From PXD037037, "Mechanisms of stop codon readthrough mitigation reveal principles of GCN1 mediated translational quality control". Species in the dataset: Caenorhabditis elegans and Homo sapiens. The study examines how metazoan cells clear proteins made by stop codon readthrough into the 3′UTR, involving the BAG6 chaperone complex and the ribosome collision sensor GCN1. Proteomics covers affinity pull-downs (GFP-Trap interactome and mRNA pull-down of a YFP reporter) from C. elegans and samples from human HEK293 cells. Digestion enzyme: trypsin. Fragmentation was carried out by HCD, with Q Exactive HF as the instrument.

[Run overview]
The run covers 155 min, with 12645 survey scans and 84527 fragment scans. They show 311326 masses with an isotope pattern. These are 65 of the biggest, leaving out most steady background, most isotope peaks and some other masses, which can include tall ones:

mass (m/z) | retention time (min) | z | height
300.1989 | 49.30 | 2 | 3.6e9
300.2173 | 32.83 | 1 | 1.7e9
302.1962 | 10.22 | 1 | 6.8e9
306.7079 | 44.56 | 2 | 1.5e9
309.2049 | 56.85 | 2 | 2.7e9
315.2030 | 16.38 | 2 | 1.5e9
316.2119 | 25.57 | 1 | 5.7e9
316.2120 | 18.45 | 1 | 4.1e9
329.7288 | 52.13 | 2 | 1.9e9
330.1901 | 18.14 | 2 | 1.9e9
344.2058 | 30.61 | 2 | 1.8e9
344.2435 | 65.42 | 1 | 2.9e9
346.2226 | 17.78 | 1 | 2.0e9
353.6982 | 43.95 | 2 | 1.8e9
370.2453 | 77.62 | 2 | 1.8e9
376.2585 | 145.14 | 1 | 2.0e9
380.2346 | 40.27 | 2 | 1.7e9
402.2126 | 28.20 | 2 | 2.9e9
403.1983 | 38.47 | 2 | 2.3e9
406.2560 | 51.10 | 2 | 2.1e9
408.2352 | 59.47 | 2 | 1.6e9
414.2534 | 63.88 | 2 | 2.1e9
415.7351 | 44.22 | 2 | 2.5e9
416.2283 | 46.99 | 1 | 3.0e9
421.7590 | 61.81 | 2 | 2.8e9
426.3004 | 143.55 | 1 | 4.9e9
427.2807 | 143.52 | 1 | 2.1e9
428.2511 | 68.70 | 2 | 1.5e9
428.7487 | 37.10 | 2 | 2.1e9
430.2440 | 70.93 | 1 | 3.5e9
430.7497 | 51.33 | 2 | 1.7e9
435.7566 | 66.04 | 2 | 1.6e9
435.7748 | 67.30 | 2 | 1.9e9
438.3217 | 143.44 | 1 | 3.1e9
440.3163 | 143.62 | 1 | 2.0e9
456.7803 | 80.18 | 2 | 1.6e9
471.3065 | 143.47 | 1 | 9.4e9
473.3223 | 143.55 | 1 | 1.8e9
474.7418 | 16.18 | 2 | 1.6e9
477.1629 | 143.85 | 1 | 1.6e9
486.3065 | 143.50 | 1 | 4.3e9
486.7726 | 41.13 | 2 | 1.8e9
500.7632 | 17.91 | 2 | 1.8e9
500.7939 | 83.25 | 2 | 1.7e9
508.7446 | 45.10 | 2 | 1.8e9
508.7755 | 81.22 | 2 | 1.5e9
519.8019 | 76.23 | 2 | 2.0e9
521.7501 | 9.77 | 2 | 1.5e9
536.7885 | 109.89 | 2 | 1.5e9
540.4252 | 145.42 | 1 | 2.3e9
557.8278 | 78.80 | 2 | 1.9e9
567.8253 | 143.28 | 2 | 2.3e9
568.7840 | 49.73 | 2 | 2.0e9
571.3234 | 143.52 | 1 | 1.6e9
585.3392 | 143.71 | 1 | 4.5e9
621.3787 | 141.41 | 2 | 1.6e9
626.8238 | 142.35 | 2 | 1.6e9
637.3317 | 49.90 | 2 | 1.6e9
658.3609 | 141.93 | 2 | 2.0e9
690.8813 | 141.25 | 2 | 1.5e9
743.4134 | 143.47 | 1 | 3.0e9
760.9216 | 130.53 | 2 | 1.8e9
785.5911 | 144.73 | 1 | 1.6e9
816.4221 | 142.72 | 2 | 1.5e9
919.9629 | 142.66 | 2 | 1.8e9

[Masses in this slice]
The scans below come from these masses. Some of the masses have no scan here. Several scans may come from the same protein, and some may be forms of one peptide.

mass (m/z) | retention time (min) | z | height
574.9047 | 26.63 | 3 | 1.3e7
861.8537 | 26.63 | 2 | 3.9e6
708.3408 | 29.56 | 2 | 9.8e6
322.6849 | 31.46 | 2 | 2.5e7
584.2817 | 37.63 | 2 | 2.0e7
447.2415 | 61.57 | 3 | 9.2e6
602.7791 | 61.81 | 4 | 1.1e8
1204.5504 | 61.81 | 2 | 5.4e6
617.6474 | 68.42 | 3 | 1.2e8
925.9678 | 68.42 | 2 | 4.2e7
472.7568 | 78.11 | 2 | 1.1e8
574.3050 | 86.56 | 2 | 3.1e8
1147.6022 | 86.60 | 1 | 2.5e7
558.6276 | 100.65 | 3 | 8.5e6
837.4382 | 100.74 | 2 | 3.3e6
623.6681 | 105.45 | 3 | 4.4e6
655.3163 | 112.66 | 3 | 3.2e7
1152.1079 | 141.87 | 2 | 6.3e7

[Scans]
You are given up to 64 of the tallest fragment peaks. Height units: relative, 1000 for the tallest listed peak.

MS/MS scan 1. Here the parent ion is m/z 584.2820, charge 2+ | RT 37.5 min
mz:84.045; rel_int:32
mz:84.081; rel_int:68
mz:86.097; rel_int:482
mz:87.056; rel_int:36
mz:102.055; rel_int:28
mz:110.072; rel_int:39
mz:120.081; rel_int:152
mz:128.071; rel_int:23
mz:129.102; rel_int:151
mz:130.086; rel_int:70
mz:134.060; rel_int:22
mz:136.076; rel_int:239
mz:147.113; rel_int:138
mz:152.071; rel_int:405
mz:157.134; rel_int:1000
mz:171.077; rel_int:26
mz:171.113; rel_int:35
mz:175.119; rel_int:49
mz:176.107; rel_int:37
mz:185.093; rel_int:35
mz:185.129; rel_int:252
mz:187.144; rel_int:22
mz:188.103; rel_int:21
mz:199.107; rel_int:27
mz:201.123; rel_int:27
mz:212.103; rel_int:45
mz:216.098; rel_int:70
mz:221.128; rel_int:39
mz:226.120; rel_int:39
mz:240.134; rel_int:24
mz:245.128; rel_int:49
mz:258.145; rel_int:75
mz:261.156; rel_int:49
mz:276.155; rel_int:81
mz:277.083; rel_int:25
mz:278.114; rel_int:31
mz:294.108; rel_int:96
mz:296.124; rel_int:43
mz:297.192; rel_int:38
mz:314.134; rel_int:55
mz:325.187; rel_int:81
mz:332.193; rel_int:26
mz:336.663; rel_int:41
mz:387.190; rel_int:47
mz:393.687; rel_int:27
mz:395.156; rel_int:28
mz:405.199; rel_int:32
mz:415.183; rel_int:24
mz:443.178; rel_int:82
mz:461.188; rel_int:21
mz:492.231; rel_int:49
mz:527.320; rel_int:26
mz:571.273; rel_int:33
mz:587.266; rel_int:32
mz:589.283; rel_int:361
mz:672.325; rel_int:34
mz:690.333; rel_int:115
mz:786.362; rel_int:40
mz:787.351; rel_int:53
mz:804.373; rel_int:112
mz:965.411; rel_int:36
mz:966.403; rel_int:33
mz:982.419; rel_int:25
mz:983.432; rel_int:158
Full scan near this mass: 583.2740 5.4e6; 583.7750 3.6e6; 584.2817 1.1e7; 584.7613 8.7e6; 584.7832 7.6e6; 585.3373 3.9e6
First choice: no peptide assigned

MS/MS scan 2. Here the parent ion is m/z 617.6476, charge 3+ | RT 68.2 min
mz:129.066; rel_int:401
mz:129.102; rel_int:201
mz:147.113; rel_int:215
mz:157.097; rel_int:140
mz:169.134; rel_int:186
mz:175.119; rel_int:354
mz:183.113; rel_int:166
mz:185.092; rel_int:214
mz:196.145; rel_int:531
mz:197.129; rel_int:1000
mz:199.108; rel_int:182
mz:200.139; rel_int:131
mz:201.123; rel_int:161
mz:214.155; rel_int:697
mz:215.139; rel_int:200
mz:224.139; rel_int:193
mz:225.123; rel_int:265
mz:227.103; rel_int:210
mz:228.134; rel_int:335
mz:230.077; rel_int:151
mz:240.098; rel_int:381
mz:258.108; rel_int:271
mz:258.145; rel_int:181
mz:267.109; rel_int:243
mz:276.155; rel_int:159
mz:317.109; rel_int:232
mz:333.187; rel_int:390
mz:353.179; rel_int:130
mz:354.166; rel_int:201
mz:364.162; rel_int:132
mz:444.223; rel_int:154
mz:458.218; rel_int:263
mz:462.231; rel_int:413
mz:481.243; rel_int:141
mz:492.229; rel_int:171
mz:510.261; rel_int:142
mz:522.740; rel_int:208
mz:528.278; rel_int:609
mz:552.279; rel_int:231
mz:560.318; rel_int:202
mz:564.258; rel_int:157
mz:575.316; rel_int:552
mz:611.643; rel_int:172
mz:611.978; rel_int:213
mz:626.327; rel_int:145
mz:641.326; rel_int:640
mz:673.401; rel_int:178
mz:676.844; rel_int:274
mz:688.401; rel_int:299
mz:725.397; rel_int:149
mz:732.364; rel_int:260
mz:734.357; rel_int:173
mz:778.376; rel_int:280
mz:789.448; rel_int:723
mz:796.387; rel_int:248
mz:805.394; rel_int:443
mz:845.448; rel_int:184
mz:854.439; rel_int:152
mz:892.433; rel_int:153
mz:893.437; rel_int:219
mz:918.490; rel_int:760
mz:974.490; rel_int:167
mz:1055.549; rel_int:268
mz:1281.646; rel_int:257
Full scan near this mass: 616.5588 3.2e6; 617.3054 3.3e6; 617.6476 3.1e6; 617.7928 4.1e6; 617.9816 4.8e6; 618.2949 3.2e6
First choice: QIEQAPEHETLLEASR (99%)
Assigned peaks: internal-TL-H2O = 197.129, y8 = 918.490, y7 = 789.448, a2 = 214.155, y11 2+ = 641.326, y9 2+ = 528.278, y5 = 575.316, y14 2+ = 805.394, y4 = 462.231, y3 = 333.187, internal-EQ-H2O = 240.098, y1 = 175.119, y6 = 688.401, b7-H2O = 778.376, y12 2+ = 676.844, internal-EQ = 258.108, y9 = 1055.549, b2-NH3 = 225.123, b8-H2O 2+ = 458.218, y13-NH3 2+ = 732.364, y11 = 1281.646, b7 = 796.387, internal-EH = 267.109, b5-H2O = 552.279, prec-NH3 3+ = 611.978, internal-PE = 227.103, b9-H2O 2+ = 522.740, b3-NH3 = 354.166, internal-TL = 215.139, b2-H2O = 224.139, internal-PE-CO = 199.108, prec-H2O 3+ = 611.643, y4-H2O = 444.223, b4-H2O = 481.243, internal-PEH = 364.162, b3-H2O = 353.179

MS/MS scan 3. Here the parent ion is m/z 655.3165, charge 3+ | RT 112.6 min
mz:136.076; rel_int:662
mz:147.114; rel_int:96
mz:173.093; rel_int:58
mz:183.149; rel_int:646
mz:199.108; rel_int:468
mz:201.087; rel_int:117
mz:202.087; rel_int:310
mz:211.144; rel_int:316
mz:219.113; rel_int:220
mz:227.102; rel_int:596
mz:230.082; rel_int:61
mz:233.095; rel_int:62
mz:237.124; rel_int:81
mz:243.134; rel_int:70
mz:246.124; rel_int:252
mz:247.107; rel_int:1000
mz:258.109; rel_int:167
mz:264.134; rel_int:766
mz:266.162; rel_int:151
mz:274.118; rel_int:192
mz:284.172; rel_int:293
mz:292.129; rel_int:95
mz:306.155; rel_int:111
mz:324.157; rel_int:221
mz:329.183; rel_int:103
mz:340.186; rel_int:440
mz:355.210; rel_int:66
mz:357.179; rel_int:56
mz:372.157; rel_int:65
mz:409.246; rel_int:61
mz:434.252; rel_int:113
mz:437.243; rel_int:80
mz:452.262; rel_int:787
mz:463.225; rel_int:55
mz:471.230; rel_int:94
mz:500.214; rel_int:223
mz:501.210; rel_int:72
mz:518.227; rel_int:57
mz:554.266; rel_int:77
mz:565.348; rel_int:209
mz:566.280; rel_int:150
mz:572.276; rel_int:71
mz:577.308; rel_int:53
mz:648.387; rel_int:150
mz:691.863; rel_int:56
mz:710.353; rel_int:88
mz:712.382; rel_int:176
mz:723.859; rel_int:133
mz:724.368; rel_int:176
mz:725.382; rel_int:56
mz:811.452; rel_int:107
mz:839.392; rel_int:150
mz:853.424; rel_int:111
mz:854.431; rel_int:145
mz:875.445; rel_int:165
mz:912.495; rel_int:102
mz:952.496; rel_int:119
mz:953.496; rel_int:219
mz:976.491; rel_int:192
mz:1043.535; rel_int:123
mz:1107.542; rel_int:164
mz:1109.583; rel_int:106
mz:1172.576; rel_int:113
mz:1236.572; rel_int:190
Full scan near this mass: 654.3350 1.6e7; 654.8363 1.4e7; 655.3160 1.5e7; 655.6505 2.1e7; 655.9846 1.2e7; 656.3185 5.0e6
First choice: QYPEPIEMTYM[+15.9949]LPAHK (99%)
Assigned peaks: y4 = 452.262, a2 = 264.134, immonium Y = 136.076, internal-EPI = 340.186, y2 = 284.172, b4-H2O = 500.214, internal-PEP = 324.157, y5 = 565.348, b2-H2O = 274.118, y8 = 976.491, y10 = 1236.572, y6 = 712.382, y7 = 875.445, y9 = 1107.542, y2-H2O = 266.162, internal-PEPIE = 566.280, y6-CH4SO = 648.387, b7-H2O = 839.392, y12 2+ = 723.859, y9-CH4SO = 1043.535, y10-CH4SO = 1172.576, y4-H2O = 434.252, internal-PAH = 306.155, y7-CH4SO = 811.452, y8-CH4SO = 912.495, y1 = 147.114, b2 = 292.129, internal-PIEM = 471.230, b6-H2O = 710.353, internal-PEPI = 437.243, y9 2+ = 554.266, internal-PIEMT = 572.276, y3 = 355.210, b3-NH3 = 372.157, b4 = 518.227, y12-CH4SO 2+ = 691.863

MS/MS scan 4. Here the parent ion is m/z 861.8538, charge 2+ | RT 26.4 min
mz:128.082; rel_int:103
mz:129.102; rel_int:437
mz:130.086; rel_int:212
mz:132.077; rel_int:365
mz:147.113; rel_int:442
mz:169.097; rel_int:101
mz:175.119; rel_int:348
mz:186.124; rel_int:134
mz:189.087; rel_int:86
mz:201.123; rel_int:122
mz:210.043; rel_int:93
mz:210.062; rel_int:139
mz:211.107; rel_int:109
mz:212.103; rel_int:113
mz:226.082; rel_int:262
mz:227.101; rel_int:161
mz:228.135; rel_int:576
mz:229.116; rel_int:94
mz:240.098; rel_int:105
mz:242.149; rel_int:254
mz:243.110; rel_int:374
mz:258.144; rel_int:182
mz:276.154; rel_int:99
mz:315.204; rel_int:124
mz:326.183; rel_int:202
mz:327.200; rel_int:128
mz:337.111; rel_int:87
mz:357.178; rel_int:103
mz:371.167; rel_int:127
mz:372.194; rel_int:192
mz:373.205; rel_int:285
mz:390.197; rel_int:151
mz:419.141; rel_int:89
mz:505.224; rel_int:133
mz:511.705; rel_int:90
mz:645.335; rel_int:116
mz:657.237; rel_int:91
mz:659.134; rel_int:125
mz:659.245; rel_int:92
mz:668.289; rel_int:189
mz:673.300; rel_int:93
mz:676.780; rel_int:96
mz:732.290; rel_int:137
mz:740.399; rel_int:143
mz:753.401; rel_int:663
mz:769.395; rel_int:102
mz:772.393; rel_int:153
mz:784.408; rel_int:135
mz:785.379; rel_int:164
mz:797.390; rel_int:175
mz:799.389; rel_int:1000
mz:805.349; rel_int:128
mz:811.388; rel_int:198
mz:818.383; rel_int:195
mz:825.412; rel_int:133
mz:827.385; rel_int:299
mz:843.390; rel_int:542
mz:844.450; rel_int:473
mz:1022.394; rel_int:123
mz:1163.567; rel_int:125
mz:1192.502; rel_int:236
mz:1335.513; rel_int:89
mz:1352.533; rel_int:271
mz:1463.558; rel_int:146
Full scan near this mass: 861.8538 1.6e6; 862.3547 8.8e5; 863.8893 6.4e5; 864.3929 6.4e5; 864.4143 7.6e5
First choice: NQQC[+57.0215]GLC[+57.0215]GHYDNEK (99%)
Assigned peaks: y1 = 147.113, y1-H2O = 129.102, b2 = 243.110, y11 = 1352.533, b2-NH3 = 226.082, y10 = 1192.502, y1-NH3 = 130.086, y3-H2O = 372.194, y5 = 668.289, y2-H2O = 258.144, y3 = 390.197, y12-NH3 = 1463.558, y12-NH3 2+ = 732.290, y4 = 505.224, y6 = 805.349, b3 = 371.167, y8 = 1022.394, y2 = 276.154, y11 2+ = 676.780, y8 2+ = 511.705, y11-NH3 = 1335.513

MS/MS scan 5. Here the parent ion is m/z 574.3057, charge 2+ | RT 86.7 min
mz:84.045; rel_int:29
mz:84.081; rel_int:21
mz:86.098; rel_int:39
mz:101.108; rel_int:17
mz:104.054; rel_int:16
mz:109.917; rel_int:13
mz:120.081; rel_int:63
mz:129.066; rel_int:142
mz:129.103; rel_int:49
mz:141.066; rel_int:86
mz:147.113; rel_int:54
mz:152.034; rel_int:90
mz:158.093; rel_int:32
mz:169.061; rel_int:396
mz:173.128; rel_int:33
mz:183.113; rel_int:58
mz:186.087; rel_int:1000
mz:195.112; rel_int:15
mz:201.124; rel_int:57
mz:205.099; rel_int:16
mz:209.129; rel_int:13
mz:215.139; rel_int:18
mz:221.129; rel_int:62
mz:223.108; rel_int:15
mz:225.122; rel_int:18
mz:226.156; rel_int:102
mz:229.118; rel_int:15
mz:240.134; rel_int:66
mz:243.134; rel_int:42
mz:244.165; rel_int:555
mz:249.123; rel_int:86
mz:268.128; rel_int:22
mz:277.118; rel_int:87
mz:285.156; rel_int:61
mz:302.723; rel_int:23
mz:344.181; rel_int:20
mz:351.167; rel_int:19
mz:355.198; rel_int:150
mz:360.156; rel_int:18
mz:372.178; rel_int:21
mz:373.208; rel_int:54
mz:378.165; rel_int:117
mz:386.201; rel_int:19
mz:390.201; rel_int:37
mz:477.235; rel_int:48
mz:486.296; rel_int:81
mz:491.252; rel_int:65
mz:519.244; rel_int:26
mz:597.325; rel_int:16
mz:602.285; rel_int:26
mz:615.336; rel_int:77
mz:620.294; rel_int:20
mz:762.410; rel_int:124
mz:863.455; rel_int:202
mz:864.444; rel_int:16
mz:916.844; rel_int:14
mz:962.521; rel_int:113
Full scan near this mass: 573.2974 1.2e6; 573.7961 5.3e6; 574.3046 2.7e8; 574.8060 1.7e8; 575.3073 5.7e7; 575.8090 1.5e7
First choice: GQVTFELEPK (99%)
Assigned peaks: b2 = 186.087, y2 = 244.165, b2-NH3 = 169.061, y7 = 863.455, y3-H2O = 355.198, y6 = 762.410, internal-TFE = 378.165, y8 = 962.521, y2-H2O = 226.156, internal-FE = 277.118, internal-TF = 249.123, y4 = 486.296, y5 = 615.336, internal-TFEL = 491.252, immonium F = 120.081, internal-TF-CO = 221.129, b3 = 285.156, internal-VT-H2O = 183.113, internal-VT = 201.124, y1 = 147.113, y3 = 373.208, y1-H2O = 129.103, internal-VTFE = 477.235, internal-EL = 243.134, immonium L/I = 86.098, internal-FEL = 390.201, internal-VT-CO = 173.128, a2 = 158.093, immonium E-H2O = 84.045, internal-FELE = 519.244, b3-NH3 = 268.128, internal-ELE = 372.178, immonium K-NH3 = 84.081, b4 = 386.201, internal-EL-H2O = 225.122, internal-EL-CO = 215.139, internal-TFE-H2O = 360.156, immonium K = 101.108, y5-H2O = 597.325

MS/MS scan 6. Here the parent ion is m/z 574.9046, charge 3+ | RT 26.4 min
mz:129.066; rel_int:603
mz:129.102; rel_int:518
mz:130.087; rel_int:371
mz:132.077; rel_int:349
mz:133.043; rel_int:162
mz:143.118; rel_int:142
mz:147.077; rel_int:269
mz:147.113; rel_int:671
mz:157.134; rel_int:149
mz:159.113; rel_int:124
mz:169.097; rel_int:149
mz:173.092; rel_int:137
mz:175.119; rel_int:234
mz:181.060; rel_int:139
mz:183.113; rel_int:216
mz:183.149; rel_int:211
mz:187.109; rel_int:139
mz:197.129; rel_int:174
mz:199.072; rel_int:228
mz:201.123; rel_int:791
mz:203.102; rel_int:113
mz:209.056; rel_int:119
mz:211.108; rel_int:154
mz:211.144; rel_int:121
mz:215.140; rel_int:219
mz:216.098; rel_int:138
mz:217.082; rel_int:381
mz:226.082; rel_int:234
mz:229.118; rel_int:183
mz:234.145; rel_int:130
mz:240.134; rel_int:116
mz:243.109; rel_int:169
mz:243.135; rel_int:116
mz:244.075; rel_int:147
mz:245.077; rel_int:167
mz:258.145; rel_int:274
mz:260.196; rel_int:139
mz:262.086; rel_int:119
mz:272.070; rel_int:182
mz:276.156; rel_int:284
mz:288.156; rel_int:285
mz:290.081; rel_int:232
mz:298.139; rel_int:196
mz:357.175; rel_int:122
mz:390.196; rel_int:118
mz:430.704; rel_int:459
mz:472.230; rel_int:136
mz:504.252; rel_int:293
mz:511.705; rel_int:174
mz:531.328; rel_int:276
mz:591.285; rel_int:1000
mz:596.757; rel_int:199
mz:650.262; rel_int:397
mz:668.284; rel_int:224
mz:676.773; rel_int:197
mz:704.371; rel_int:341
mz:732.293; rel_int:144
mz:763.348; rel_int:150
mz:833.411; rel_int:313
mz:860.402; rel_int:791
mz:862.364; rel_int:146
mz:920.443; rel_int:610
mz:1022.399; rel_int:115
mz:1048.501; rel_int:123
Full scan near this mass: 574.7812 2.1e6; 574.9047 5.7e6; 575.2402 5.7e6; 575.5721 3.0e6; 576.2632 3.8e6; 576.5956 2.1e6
Same neutral mass as scan 4, in a different charge state and at about the same time. The peaks in common include scan 4's b2, y1, y2, y3, y5, y8, y8 2+ and y11 2+.
First choice: NQQC[+57.0215]GLC[+57.0215]GHYDNEK (99%)
Assigned peaks: y1 = 147.113, y1-H2O = 129.102, y1-NH3 = 130.087, y2 = 276.156, y2-H2O = 258.145, b2-NH3 = 226.082, y5 = 668.284, y10 2+ = 596.757, y11 2+ = 676.773, y8 2+ = 511.705, b2 = 243.109, immonium C(cam) = 133.043, y7 = 862.364, y12-NH3 2+ = 732.293, y3 = 390.196, y8 = 1022.399

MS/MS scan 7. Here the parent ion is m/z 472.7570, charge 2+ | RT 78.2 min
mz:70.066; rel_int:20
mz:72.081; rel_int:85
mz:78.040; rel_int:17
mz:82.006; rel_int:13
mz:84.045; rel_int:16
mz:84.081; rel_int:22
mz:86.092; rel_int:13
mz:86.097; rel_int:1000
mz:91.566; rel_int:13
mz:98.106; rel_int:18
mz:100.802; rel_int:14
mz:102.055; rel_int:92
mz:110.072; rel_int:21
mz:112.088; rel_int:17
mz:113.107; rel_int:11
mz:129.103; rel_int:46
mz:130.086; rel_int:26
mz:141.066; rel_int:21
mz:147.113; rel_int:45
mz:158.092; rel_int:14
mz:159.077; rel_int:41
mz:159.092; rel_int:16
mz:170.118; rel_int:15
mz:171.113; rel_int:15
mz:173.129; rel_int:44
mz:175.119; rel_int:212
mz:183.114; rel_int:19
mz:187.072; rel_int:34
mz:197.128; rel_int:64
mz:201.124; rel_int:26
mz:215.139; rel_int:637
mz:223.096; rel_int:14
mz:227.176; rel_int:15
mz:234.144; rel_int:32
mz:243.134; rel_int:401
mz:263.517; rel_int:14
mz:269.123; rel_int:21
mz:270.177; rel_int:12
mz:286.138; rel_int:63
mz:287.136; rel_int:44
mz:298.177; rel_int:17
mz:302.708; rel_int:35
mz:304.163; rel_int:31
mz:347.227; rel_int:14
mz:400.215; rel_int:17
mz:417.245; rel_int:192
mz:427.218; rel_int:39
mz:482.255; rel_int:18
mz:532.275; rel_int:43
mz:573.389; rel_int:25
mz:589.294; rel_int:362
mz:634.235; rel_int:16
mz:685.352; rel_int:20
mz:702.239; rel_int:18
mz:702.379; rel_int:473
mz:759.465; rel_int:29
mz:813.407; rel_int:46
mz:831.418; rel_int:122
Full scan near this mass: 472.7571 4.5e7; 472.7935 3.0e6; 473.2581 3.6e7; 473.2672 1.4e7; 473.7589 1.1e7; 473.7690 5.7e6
First choice: LEIGDIER (99%)
Assigned peaks: immonium L/I = 86.097, a2 = 215.139, y6 = 702.379, b2 = 243.134, y5 = 589.294, y1 = 175.119, y3 = 417.245, y7 = 831.418, immonium E = 102.055, internal-IGD = 286.138, y7-H2O = 813.407, y2-NH3 = 287.136, y4 = 532.275, y2 = 304.163, y6-NH3 = 685.352, y3-NH3 = 400.215, immonium R-NH3 = 112.088, immonium E-H2O = 84.045, internal-IG = 171.113, y1-NH3 = 158.092

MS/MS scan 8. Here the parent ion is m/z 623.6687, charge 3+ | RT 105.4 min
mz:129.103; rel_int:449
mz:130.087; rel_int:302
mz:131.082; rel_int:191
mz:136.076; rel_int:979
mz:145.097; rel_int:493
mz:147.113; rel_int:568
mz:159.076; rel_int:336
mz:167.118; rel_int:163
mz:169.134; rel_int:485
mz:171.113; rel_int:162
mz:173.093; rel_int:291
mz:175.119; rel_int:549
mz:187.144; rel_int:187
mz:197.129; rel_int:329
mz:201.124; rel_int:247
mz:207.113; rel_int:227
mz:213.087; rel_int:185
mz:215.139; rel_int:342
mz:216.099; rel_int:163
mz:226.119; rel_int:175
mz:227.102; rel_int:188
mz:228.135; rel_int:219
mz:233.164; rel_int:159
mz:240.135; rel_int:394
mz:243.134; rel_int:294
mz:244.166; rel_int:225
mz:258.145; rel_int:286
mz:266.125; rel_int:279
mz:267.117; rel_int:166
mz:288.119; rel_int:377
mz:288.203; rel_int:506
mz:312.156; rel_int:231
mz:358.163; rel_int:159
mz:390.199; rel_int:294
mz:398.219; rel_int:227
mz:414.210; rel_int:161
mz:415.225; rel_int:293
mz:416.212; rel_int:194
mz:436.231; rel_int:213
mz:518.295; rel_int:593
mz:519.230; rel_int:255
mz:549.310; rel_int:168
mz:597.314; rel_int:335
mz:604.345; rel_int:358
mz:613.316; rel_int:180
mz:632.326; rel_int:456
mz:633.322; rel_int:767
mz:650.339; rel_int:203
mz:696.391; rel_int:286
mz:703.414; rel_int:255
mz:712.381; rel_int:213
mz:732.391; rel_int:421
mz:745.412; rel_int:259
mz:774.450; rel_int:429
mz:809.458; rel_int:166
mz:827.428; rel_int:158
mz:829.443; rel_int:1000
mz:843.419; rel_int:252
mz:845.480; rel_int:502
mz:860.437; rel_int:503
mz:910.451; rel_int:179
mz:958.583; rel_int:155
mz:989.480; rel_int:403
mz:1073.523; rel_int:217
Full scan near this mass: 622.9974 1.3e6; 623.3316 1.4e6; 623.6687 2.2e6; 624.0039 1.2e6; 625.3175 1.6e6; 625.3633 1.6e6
First choice: FLH[+15.9949]QAVLNTPVDTEIR (50%)
Assigned peaks: y7 = 829.443, y5 = 633.322, y4 = 518.295, y1 = 175.119, y2 = 288.203, y6 = 732.391, y7 2+ = 415.225, internal-PVD = 312.156, b6 = 712.381, b5 = 613.316, b3 = 414.210, a2 = 233.164

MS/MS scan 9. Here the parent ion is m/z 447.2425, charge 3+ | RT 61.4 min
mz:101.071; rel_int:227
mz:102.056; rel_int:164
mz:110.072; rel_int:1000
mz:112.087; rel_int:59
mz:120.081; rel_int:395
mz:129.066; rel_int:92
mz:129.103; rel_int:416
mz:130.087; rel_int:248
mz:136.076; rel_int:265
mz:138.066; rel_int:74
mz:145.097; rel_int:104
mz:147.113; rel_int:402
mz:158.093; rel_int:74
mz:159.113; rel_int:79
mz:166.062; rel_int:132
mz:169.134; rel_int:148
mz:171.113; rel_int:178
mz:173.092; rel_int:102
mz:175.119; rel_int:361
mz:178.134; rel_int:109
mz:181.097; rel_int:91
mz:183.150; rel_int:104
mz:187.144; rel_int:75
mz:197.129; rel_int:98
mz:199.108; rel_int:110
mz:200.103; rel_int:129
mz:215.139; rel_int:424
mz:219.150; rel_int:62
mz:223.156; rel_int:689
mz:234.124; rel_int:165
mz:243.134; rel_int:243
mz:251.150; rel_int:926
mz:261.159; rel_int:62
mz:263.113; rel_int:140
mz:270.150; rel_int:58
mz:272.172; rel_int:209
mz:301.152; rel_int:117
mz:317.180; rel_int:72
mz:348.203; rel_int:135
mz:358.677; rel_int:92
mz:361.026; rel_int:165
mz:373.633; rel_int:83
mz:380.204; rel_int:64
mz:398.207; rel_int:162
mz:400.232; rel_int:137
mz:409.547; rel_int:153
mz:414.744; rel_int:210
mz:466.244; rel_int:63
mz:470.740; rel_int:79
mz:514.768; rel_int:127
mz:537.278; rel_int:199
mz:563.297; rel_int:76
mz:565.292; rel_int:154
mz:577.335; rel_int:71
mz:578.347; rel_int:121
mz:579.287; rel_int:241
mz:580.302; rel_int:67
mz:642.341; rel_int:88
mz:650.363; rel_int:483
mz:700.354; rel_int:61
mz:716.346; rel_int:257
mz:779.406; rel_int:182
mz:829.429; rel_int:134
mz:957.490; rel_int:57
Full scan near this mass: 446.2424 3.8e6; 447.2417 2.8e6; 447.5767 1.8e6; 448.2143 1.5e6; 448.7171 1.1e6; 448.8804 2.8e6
First choice: LPTAQIH[+15.9949]YQPR (70%)
Assigned peaks: immonium H = 110.072, y1 = 175.119, immonium Y = 136.076, y5 = 716.346, immonium Q = 101.071, y2 = 272.172, internal-PTAQ = 398.207, y9 2+ = 565.292, y10 3+ = 409.547, y3 = 400.232, y6 = 829.429, y8 2+ = 514.768, internal-TAQ = 301.152, a2 = 183.150, y5 2+ = 358.677, y4 = 563.297, y1-NH3 = 158.093, internal-AQIH[+15.9949] = 466.244, immonium R-NH3 = 112.087, y7 = 957.490

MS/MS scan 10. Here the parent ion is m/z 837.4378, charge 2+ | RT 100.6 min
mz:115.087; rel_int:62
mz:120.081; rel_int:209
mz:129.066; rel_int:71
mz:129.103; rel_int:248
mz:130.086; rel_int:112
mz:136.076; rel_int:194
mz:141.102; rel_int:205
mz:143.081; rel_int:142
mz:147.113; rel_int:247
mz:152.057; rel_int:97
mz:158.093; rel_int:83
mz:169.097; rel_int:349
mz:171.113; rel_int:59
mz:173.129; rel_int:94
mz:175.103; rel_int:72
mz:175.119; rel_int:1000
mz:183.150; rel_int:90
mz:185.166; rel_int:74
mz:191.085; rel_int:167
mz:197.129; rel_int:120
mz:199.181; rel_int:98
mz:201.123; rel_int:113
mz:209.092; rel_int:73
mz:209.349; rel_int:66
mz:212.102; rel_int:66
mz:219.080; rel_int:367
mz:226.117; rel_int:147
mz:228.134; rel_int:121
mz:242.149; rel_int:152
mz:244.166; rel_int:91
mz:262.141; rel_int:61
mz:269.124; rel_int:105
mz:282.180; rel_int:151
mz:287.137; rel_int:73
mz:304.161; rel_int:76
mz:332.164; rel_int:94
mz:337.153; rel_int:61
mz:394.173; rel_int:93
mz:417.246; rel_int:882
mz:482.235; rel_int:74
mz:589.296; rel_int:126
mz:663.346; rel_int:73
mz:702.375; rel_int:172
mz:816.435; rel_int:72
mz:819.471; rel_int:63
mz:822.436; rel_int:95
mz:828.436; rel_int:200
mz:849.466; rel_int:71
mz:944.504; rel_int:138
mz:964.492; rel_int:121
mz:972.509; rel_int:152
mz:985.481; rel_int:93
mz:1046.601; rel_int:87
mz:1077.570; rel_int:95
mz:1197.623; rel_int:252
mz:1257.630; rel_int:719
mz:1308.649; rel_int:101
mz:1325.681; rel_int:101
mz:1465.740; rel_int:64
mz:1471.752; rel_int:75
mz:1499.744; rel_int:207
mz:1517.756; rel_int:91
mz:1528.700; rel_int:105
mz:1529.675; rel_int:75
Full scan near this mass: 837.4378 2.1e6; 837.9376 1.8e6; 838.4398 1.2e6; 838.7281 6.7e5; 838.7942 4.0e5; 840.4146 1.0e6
Relative to scan 7, the neutral mass is about 729.36 Da heavier. Recurring here: scan 7's y1, y2, y3, y5 and y6.
First choice: SMIQGGRLEIGDIER (99%)
Assigned peaks: y1 = 175.119, y3 = 417.246, b12 = 1257.630, b2 = 219.080, y11-NH3 = 1197.623, b14 = 1499.744, prec-H2O 2+ = 828.436, y6 = 702.375, a2 = 191.085, internal-IQ = 242.149, y8 = 944.504, y5 = 589.296, y12-NH3 = 1325.681, b3 = 332.164, y1-NH3 = 158.093, y2 = 304.161, a14 = 1471.752, y2-NH3 = 287.137, y12-NH3 2+ = 663.346, internal-IG = 171.113

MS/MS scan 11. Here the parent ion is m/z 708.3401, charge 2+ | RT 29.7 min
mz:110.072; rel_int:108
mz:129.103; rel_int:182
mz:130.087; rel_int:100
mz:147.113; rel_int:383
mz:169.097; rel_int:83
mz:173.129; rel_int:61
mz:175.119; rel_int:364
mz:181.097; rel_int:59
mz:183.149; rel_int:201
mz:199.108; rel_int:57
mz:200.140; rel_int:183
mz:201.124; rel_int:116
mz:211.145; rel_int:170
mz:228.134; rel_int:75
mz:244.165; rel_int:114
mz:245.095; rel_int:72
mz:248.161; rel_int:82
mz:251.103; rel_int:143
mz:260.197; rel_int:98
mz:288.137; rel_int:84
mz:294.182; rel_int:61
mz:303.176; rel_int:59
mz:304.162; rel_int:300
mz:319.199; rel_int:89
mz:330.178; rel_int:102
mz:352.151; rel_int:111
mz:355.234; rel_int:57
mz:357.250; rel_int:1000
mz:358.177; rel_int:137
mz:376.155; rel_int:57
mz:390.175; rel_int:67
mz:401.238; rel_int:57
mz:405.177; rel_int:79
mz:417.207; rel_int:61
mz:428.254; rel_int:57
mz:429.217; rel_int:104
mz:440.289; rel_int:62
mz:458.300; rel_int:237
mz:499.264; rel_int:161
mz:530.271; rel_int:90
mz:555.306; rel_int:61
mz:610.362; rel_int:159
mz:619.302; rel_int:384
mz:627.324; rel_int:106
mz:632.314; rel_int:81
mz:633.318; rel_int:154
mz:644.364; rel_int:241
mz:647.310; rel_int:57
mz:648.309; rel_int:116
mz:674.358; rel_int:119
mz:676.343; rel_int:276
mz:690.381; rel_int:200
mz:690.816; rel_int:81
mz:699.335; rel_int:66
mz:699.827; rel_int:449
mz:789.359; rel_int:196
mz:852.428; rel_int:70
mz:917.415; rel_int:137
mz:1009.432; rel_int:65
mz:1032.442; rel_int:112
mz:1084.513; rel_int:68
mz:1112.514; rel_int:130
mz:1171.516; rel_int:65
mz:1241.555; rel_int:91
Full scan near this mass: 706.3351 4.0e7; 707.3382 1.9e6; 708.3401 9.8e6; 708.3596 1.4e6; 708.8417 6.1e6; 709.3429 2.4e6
First choice: NLRDQPQMEER (99%)
Assigned peaks: prec-NH3 2+ = 699.827, y1 = 175.119, y2 = 304.162, y6 = 789.359, a2 = 200.140, b4 = 499.264, y7 = 917.415, b9 = 1112.514, y8 = 1032.442, b5 = 627.324, b10 = 1241.555, b2 = 228.134, b7 = 852.428, a9 = 1084.513, prec-H2O 2+ = 699.335, y9-NH3 = 1171.516

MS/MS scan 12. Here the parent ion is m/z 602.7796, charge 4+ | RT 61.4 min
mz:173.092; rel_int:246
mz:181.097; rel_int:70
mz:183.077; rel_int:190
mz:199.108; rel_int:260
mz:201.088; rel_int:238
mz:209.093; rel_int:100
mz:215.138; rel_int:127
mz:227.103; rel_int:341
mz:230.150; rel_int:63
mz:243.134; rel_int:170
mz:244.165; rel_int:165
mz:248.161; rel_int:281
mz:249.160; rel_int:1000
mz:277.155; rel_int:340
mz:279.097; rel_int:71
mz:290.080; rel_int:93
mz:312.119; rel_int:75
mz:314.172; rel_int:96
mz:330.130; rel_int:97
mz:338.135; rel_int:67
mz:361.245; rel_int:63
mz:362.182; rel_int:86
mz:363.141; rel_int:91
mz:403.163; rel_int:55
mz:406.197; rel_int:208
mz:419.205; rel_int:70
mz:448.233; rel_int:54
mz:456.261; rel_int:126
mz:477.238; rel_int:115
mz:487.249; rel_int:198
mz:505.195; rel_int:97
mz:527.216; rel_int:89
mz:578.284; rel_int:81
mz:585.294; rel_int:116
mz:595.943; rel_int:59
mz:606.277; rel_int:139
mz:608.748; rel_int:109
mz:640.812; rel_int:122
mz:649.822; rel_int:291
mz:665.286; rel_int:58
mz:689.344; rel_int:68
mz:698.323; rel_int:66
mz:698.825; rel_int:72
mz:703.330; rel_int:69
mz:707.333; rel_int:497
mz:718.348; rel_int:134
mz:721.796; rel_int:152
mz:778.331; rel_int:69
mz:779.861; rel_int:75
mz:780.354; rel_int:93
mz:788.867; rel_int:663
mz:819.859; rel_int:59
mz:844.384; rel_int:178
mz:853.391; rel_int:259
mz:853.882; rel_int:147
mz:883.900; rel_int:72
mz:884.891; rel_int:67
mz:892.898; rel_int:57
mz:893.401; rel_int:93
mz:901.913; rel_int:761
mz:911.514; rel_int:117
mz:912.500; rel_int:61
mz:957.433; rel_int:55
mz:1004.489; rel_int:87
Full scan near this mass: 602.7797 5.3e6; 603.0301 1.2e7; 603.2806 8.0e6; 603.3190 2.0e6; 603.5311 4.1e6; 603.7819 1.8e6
First choice: YLEAEPEYDEEEHREQITK (99%)
Assigned peaks: a2 = 249.160, y14 2+ = 901.913, y12 2+ = 788.867, y11 2+ = 707.333, internal-EP = 227.103, b2 = 277.155, y10 2+ = 649.822, y2 = 248.161, internal-EP-CO = 199.108, y13 2+ = 853.391, internal-EA-CO = 173.092, internal-EA = 201.088, b3 = 406.197, internal-EA-H2O = 183.077, y13-H2O 2+ = 844.384, internal-LE = 243.134, b5 = 606.277, internal-IT = 215.138, y7 2+ = 456.261, y10-H2O 2+ = 640.812, y7 = 911.514, y9 2+ = 585.294, b4 = 477.238, internal-EP-H2O = 209.093, internal-EAE = 330.130, internal-PEYD = 505.195, internal-LEA = 314.172, y14-NH3 2+ = 893.401, y12-NH3 2+ = 780.354, a5 = 578.284, y12-H2O 2+ = 779.861, internal-EAE-H2O = 312.119, y11-NH3 2+ = 698.825, internal-YD = 279.097, b6 = 703.330, y11-H2O 2+ = 698.323, y2-H2O = 230.150, y3 = 361.245, y14-H2O 2+ = 892.898, y15-H2O 2+ = 957.433

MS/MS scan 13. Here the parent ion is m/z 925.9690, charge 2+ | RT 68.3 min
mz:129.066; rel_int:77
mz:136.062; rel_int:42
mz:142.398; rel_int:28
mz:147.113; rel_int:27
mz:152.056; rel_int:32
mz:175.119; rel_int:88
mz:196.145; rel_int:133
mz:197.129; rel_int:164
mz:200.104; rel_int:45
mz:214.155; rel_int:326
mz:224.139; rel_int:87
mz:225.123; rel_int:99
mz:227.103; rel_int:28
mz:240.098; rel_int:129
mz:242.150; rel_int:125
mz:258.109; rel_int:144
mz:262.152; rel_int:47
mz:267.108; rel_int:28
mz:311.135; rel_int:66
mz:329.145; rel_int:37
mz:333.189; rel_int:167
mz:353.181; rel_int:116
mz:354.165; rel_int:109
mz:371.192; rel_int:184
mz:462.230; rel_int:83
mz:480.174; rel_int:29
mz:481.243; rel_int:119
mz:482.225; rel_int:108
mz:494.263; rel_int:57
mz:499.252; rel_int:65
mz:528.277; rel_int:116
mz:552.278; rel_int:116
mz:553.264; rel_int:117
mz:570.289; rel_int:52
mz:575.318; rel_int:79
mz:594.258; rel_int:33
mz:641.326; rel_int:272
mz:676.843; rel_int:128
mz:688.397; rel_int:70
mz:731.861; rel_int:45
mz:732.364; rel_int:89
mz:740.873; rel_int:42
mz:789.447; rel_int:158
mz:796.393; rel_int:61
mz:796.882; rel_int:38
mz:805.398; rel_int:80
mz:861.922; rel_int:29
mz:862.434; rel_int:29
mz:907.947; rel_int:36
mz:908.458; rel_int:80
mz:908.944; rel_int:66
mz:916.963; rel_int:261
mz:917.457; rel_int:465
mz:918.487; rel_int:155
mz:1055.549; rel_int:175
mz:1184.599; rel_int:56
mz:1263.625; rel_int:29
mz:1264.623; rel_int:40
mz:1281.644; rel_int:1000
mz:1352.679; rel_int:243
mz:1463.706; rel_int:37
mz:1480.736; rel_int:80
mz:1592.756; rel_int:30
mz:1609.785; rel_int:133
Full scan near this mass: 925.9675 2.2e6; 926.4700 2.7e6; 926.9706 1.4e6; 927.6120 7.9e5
The same neutral mass as scan 2, in a different charge state and at about the same time. The peaks in common include that scan's y7, y8, y9, y9 2+, y11, y11 2+, y12 2+ and y14 2+.
First choice: QIEQAPEHETLLEASR (99%)
Assigned peaks: y11 = 1281.644, prec-NH3 2+ = 917.457, a2 = 214.155, y11 2+ = 641.326, prec-H2O 2+ = 916.963, y12 = 1352.679, b3 = 371.192, y9 = 1055.549, y3 = 333.189, y7 = 789.447, y8 = 918.487, internal-EQ = 258.109, y14 = 1609.785, internal-EQ-H2O = 240.098, y12 2+ = 676.843, b2 = 242.150, b4-H2O = 481.243, b5-NH3 = 553.264, b3-H2O = 353.181, b5-H2O = 552.278, y9 2+ = 528.277, b3-NH3 = 354.165, b4-NH3 = 482.225, b2-NH3 = 225.123, y13-NH3 2+ = 732.364, y1 = 175.119, b2-H2O = 224.139, y4 = 462.230, y13 = 1480.736, y14 2+ = 805.398, y5 = 575.318, y6 = 688.397, internal-EQA-H2O = 311.135, b4 = 499.252, y10 = 1184.599, b5 = 570.289, y2 = 262.152, y13-H2O 2+ = 731.861, internal-QA = 200.104, y13 2+ = 740.873, y11-NH3 = 1264.623, y14-NH3 2+ = 796.882, y13-NH3 = 1463.706, internal-EQA = 329.145, y14-NH3 = 1592.756, y11-H2O = 1263.625, internal-EH = 267.108, internal-PE = 227.103

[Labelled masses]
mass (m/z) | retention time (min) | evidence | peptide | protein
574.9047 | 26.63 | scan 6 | NQQC[+57.0215]GLC[+57.0215]GHYDNEK | vit-6
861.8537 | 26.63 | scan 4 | NQQC[+57.0215]GLC[+57.0215]GHYDNEK | vit-6
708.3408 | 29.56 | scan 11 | NLRDQPQMEER | vit-6
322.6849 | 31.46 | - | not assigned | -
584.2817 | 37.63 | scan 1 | not assigned | -
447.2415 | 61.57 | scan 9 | LPTAQIH[+15.9949]YQPR (uncertain) | vit-6, if the peptide is right
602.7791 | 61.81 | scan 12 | YLEAEPEYDEEEHREQITK | vit-6
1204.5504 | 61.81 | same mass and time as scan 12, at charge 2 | YLEAEPEYDEEEHREQITK | vit-6
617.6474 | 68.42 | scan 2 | QIEQAPEHETLLEASR | vit-6
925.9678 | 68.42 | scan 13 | QIEQAPEHETLLEASR | vit-6
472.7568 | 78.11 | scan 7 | LEIGDIER | vit-6
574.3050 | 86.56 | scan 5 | GQVTFELEPK | vit-6
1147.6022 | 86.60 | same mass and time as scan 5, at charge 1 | GQVTFELEPK | vit-6
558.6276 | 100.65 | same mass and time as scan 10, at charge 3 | SMIQGGRLEIGDIER | vit-6
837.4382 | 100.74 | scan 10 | SMIQGGRLEIGDIER | vit-6
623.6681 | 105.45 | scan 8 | FLH[+15.9949]QAVLNTPVDTEIR (only a guess) | vit-6, if the peptide is right
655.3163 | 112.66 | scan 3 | QYPEPIEMTYM[+15.9949]LPAHK | vit-6
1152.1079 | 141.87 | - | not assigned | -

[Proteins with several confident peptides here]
- Scans 2, 3, 4, 5, 6, 7, 10, 11, 12 and 13: 8 peptides of Vitellogenin-6 (vit-6, P18948). These scans cover residues 826-840, 885-894, 990-1005, 1082-1100, 1205-1220, 1473-1486 and 1626-1636 of its 1651 residues. Scans 8 and 9 may belong here too.